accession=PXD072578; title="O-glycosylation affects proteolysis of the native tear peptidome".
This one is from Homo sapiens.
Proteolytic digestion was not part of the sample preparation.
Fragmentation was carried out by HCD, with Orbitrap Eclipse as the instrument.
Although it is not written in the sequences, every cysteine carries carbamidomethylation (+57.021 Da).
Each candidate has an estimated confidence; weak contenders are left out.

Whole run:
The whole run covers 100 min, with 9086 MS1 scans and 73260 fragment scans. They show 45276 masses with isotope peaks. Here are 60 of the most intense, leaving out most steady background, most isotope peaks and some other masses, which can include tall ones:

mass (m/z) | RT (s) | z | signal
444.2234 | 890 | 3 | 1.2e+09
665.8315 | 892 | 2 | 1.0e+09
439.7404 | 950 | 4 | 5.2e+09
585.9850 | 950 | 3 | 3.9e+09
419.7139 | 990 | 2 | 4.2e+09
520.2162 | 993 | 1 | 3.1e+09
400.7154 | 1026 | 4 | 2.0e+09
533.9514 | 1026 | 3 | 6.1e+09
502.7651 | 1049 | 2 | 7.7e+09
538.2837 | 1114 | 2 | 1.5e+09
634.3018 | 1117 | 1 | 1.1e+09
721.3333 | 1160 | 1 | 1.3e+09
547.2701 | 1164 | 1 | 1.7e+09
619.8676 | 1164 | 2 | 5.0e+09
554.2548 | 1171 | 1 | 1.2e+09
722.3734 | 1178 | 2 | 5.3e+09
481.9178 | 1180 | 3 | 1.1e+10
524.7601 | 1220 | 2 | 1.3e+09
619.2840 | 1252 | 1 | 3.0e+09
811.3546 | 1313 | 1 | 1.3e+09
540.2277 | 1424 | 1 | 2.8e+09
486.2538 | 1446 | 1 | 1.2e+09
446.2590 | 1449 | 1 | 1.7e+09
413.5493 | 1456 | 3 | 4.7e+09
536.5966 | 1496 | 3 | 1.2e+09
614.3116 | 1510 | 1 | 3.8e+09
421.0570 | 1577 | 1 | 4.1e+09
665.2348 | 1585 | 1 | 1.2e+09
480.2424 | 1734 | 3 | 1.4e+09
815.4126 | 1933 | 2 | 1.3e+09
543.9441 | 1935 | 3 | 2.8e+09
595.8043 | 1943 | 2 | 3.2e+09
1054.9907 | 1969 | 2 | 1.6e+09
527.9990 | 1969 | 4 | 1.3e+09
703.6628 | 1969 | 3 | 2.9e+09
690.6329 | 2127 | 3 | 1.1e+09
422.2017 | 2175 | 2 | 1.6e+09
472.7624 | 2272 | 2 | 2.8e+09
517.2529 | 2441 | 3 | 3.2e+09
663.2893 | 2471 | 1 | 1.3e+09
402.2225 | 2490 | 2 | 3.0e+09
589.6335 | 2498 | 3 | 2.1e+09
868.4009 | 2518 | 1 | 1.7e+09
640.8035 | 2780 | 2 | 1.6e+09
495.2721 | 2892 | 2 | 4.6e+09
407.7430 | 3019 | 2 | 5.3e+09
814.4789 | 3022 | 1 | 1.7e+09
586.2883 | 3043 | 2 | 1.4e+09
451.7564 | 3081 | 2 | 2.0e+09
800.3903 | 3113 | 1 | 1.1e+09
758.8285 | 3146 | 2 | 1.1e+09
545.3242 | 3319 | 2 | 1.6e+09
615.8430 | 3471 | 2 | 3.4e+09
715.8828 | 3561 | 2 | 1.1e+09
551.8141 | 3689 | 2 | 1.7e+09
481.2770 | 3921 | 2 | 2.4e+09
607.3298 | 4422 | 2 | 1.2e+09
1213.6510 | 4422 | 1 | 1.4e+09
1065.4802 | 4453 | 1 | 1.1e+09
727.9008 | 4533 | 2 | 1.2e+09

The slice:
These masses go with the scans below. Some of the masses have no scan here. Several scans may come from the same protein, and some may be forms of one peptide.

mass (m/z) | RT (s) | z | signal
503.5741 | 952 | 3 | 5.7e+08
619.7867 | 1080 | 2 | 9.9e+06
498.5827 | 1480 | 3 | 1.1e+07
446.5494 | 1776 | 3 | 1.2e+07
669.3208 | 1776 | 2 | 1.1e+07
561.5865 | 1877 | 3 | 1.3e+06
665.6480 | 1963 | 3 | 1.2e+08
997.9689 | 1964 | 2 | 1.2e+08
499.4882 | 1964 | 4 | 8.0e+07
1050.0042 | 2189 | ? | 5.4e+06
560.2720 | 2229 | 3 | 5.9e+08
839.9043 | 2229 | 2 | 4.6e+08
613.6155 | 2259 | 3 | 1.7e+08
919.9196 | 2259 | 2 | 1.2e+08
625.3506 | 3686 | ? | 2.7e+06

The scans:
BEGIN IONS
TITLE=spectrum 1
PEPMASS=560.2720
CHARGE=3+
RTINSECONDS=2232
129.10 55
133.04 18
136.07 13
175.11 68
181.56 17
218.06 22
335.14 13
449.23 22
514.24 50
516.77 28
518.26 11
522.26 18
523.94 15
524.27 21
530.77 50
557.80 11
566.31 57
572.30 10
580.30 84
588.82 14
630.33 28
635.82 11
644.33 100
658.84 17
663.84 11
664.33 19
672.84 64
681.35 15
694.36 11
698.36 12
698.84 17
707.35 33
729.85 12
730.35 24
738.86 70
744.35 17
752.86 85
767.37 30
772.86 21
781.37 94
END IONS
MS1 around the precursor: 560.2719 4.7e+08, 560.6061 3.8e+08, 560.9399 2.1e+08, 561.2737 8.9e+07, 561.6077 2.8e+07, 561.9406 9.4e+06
Interpreted peaks:
- y2, 175.11
- y3, 335.14
- b4, 514.24
- b7^2+, 449.23
- b8^2+, 530.77
- b9^2+, 580.30
- b10^2+, 644.33
- b11^2+, 672.84
- b12^2+, 752.86
- b13^2+, 781.37
- y13-NH3^2+, 767.37
- b8-NH3^2+, 522.26
- b10-NH3^2+, 635.82
- b11-H2O^2+, 663.84
- b11-NH3^2+, 664.33
- b12-NH3^2+, 744.35
- b13-NH3^2+, 772.86
- int. GC, 218.06
- C(cam) immonium, 133.04
- Y immonium, 136.07
First choice: QNRDVRQYVQGCGV
Confidence: secure, 99%

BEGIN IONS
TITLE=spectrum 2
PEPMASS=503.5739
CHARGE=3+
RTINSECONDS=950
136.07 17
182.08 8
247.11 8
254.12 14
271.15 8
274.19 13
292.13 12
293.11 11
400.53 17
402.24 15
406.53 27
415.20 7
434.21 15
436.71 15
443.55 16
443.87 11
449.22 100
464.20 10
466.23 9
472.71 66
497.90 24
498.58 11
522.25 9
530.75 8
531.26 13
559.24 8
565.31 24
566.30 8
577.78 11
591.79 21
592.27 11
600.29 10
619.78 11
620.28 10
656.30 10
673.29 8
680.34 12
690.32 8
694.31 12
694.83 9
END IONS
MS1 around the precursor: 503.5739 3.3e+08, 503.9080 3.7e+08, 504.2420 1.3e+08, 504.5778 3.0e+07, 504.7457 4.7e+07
Interpreted peaks:
- y1, 182.08
- y3, 466.23
- y4, 565.31
- y5, 680.34
- y9^2+, 619.78
- b2, 271.15
- b4, 559.24
- b5, 673.29
- b6^2+, 415.20
- b7^2+, 472.71
- b8^2+, 522.25
- b9^2+, 600.29
- y2-H2O, 292.13
- y2-NH3, 293.11
- y3-NH3, 449.22
- y8-NH3^2+, 531.26
- b2-NH3, 254.12
- b7-NH3^2+, 464.20
- b9-NH3^2+, 591.79
- p-NH3^3+, 497.90
- Y immonium, 136.07
First choice: NRCQNRDVRQY
Confidence: secure, 99%

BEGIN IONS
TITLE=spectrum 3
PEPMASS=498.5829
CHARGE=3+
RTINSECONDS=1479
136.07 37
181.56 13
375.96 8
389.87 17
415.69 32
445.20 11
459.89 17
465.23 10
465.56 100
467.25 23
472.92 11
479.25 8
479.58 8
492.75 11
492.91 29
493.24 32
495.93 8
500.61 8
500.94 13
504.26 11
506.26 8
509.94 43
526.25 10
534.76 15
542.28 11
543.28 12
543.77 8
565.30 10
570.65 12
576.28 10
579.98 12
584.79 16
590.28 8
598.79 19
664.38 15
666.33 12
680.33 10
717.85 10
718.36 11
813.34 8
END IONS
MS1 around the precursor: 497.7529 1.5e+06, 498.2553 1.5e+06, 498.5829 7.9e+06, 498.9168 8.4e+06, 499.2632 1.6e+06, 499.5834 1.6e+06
Interpreted peaks:
- y4, 565.30
- y5, 664.38
- b3, 445.20
- b6^2+, 415.69
- b7^2+, 465.23
- b8^2+, 543.28
- b6-NH3, 813.34
- b8-NH3^2+, 534.76
- b9-NH3^2+, 598.79
- b10-NH3^2+, 680.33
- p-NH3^3+, 492.91
- Y immonium, 136.07
- p-NH3^3+ isotope, 493.24
First choice: RCQNRDVRQYV
Confidence: probable, 90%

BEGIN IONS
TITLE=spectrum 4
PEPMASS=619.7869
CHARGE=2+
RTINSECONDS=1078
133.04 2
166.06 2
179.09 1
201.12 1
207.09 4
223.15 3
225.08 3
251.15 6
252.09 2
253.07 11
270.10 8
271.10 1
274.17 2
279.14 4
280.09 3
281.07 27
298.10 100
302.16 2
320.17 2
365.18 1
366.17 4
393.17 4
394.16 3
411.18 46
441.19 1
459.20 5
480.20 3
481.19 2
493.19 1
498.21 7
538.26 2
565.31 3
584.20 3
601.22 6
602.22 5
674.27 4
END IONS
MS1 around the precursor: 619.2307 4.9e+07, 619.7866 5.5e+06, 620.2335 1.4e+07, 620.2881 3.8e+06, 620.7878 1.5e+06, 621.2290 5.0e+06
Interpreted peaks: no ion series assigned
First choice: unidentified

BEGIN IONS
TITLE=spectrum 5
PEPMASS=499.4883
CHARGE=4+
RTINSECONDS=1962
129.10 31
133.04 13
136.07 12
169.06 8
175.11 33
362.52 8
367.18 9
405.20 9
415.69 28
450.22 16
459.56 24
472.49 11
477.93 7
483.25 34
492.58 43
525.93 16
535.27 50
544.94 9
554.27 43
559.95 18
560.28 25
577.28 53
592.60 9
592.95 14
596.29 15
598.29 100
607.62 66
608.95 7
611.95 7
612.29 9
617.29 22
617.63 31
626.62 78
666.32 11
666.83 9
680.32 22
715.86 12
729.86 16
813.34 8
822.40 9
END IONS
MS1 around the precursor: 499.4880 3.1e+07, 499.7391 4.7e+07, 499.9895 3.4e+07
Interpreted peaks:
- y2, 175.11
- y14^3+, 560.28
- b6^2+, 415.69
- b8^3+, 362.52
- b9^3+, 405.20
- b10^3+, 459.56
- b11^3+, 492.58
- b12^3+, 535.27
- b13^3+, 554.27
- b14^3+, 607.62
- b15^3+, 626.62
- b6-NH3, 813.34
- b10-NH3^2+, 680.32
- b11-NH3^2+, 729.86
- b13-NH3^2+, 822.40
- Y immonium, 136.07
First choice: RCQNRDVRQYVQGCGV
Confidence: secure, 99%

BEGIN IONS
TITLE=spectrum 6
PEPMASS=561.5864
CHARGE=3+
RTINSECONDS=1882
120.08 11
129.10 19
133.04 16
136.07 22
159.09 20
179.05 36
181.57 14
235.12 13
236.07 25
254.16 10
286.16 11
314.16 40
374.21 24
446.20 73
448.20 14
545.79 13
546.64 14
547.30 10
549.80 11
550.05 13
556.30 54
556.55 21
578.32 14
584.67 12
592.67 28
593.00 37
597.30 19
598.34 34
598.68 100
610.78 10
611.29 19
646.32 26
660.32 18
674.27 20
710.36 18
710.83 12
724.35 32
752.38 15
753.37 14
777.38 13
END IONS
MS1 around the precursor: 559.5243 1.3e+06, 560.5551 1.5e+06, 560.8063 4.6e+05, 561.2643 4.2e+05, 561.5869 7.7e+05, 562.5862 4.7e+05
Interpreted peaks:
- y1, 179.05
- y2, 236.07
- b5, 674.27
- b9^2+, 610.78
- b10^2+, 660.32
- b11^2+, 724.35
- a1, 133.04
- Y immonium, 136.07
First choice: CQNRDVRQYVQGC
Confidence: probable, 90%

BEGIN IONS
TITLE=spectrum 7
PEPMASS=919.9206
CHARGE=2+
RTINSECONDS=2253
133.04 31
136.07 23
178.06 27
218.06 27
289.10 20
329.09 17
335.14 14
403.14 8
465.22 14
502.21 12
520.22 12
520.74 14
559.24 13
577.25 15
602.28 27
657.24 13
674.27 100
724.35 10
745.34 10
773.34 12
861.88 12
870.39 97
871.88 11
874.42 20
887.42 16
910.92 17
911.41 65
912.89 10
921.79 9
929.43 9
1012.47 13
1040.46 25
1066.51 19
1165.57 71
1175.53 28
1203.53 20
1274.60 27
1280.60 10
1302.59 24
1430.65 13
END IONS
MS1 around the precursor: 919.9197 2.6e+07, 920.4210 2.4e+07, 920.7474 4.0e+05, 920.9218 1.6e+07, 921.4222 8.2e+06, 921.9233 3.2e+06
Compared with scan 6, the neutral mass is about 156.09 Da heavier. The peaks in common include scan 6's b5 and b11^2+. Moved by the same mass: scan 6's y1 to 335.14 (y3 here).
Interpreted peaks:
- y3, 335.14
- y5, 520.22
- y9, 1066.51
- y10, 1165.57
- y11, 1280.60
- b2, 289.10
- b3, 403.14
- b4, 559.24
- b5, 674.27
- b6, 773.34
- b7, 929.43
- b7^2+, 465.22
- b11^2+, 724.35
- b5-NH3, 657.24
- b8-NH3, 1040.46
- b8-NH3^2+, 520.74
- b9-NH3, 1203.53
- b9-NH3^2+, 602.28
- b10-NH3, 1302.59
- b11-NH3, 1430.65
- a1, 133.04
- a6, 745.34
- p-H2O^2+, 910.92
- p-NH3^2+, 911.41
- int. GC, 218.06
- Y immonium, 136.07
First choice: CQNRDVRQYVQGCGV
Confidence: secure, 99%

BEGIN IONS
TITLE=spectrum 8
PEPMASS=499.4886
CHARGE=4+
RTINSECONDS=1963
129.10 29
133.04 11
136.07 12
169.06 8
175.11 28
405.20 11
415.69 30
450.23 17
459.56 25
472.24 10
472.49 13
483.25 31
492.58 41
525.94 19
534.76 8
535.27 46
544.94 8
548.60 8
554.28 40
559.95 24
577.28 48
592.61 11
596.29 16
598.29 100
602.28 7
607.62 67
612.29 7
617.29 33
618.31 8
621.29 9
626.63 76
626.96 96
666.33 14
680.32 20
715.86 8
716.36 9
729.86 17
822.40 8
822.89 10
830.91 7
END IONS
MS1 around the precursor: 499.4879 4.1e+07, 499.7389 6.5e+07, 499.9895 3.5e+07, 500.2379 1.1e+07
The same precursor as scan 5 and at about the same time. Recurring here: scan 5's b9^3+, b10^3+, b11^3+, b12^3+, b13^3+, b14^3+, b15^3+ and y2.
Interpreted peaks:
- y2, 175.11
- b6^2+, 415.69
- b9^3+, 405.20
- b10^3+, 459.56
- b11^3+, 492.58
- b12^3+, 535.27
- b13^2+, 830.91
- b13^3+, 554.28
- b14^3+, 607.62
- b15^3+, 626.63
- b8-NH3^2+, 534.76
- b10-NH3^2+, 680.32
- b11-NH3^2+, 729.86
- b13-NH3^2+, 822.40
- C(cam) immonium, 133.04
- Y immonium, 136.07
- b15^3+ isotope, 626.96
First choice: RCQNRDVRQYVQGCGV
Confidence: secure, 99%

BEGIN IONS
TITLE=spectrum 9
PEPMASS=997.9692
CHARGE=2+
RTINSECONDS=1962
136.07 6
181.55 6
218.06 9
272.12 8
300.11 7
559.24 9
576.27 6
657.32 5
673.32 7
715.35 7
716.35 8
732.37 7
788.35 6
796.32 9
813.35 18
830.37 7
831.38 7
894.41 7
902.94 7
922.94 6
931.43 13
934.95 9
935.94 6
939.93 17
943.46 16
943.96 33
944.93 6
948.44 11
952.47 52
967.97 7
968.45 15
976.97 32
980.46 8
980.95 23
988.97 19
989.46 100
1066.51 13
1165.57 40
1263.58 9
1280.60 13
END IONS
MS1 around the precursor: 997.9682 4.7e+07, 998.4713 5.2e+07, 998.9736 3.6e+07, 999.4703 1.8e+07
Compared with scan 7, this peptide measures about 156.10 Da heavier. Recurring here: that scan's y9, y10 and y11. Shifted by that mass: scan 7's b3 to 559.24 (b4 here), b4 to 715.35 (b5 here), b5 to 830.37 (b6 here).
Interpreted peaks:
- y9, 1066.51
- y10, 1165.57
- y11, 1280.60
- b4, 559.24
- b5, 715.35
- b6, 830.37
- y11-NH3, 1263.58
- y14-NH3^2+, 831.38
- b2-NH3, 300.11
- b6-NH3, 813.35
- p-H2O^2+, 988.97
- p-NH3^2+, 989.46
- int. GC, 218.06
- Y immonium, 136.07
First choice: RCQNRDVRQYVQGCGV
Confidence: probable, 90%

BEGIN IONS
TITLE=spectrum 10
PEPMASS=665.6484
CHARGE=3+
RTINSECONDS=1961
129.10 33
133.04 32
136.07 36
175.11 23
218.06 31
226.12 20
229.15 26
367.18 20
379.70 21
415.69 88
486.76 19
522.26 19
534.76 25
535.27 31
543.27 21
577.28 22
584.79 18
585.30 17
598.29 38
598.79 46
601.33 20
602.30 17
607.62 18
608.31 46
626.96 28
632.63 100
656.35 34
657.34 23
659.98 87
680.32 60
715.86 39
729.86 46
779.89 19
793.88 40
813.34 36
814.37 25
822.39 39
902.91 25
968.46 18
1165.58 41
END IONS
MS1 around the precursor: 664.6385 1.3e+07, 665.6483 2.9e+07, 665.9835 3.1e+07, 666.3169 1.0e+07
Relative to scan 3, the neutral mass is about 501.20 Da heavier. Recurring here: scan 3's b6^2+ and b8^2+. Moved by the same mass: scan 3's y5 to 1165.58 (y10 here).
Interpreted peaks:
- y2, 175.11
- y10, 1165.58
- b6^2+, 415.69
- b8^2+, 543.27
- b6-NH3, 813.34
- b8-NH3^2+, 534.76
- b9-H2O^2+, 598.29
- b9-NH3^2+, 598.79
- b10-NH3^2+, 680.32
- b11-NH3^2+, 729.86
- b12-NH3^2+, 793.88
- b13-NH3^2+, 822.39
- p-NH3^3+, 659.98
- int. GC, 218.06
- Y immonium, 136.07
First choice: RCQNRDVRQYVQGCGV
Confidence: uncertain, 60%

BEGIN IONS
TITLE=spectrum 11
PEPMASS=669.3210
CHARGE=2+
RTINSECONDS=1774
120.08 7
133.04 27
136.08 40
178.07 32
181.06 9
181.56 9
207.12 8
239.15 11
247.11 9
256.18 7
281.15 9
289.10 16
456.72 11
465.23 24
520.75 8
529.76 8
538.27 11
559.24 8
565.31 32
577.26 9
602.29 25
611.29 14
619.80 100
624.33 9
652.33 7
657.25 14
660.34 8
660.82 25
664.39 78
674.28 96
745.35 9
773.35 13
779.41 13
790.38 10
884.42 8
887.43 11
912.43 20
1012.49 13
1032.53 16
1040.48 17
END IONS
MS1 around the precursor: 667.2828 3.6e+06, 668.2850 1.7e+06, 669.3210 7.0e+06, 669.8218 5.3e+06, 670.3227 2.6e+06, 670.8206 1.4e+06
Compared with scan 3, the neutral mass is about 156.10 Da lighter. Recurring here: that scan's y5. Shifted by that mass, divided by the ion's charge: scan 3's b3 to 289.10 (b2 here), b8^2+ to 465.23 (b7^2+ here).
Interpreted peaks:
- y2, 281.15
- y4, 565.31
- y5, 664.39
- y6, 779.41
- b2, 289.10
- b4, 559.24
- b5, 674.28
- b6, 773.35
- b7^2+, 465.23
- y8-NH3, 1032.53
- b5-NH3, 657.25
- b7-NH3, 912.43
- b7-NH3^2+, 456.72
- b8-NH3, 1040.48
- b8-NH3^2+, 520.75
- a1, 133.04
- a6, 745.35
- p-H2O^2+, 660.34
- p-NH3^2+, 660.82
- int. VR, 256.18
- Y immonium, 136.08
First choice: CQNRDVRQYV
Confidence: secure, 99%

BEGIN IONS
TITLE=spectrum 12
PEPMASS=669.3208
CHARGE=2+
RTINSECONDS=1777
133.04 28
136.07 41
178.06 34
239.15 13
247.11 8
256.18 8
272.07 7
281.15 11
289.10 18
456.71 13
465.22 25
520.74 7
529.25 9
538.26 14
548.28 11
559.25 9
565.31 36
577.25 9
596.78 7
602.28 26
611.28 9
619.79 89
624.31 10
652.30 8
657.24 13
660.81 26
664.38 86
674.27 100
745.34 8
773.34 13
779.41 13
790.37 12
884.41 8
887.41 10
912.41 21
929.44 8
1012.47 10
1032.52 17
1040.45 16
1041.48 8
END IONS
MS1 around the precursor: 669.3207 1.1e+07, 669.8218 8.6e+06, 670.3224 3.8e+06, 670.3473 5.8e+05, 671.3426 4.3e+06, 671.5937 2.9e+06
The same precursor as scan 11 and at about the same time. The peaks in common include that scan's b2, b5, b6, b7^2+, y2, y4, y5 and y6.
Interpreted peaks:
- y2, 281.15
- y4, 565.31
- y5, 664.38
- y6, 779.41
- b2, 289.10
- b5, 674.27
- b6, 773.34
- b7, 929.44
- b7^2+, 465.22
- b8^2+, 529.25
- y4-NH3, 548.28
- y8-NH3, 1032.52
- b2-NH3, 272.07
- b5-NH3, 657.24
- b7-NH3, 912.41
- b7-NH3^2+, 456.71
- b8-NH3^2+, 520.74
- a1, 133.04
- a6, 745.34
- p-NH3^2+, 660.81
- int. VR, 256.18
- Y immonium, 136.07
First choice: CQNRDVRQYV
Confidence: secure, 99%

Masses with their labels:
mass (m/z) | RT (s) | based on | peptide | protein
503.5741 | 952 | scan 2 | NRCQNRDVRQY | LYZ
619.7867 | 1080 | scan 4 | unknown | -
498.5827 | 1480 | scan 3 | RCQNRDVRQYV | LYZ
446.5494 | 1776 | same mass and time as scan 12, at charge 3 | CQNRDVRQYV | LYZ
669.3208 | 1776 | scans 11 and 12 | CQNRDVRQYV | LYZ
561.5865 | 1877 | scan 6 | CQNRDVRQYVQGC | LYZ
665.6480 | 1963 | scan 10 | RCQNRDVRQYVQGCGV (uncertain) | LYZ, if the peptide is right
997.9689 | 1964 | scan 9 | RCQNRDVRQYVQGCGV | LYZ
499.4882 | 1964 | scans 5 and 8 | RCQNRDVRQYVQGCGV | LYZ
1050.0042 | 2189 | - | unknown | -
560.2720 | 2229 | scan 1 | QNRDVRQYVQGCGV | LYZ
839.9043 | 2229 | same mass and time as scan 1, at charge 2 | QNRDVRQYVQGCGV | LYZ
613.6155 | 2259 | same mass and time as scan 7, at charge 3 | CQNRDVRQYVQGCGV | LYZ
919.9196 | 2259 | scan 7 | CQNRDVRQYVQGCGV | LYZ
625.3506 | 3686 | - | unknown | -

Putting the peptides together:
- Scans 1, 2, 3, 5, 6, 7, 8, 9, 11 and 12: 7 peptides of Lysozyme C (LYZ, P61626). These scans cover residues 132-148 of its 148 residues. Scan 10 may belong here too.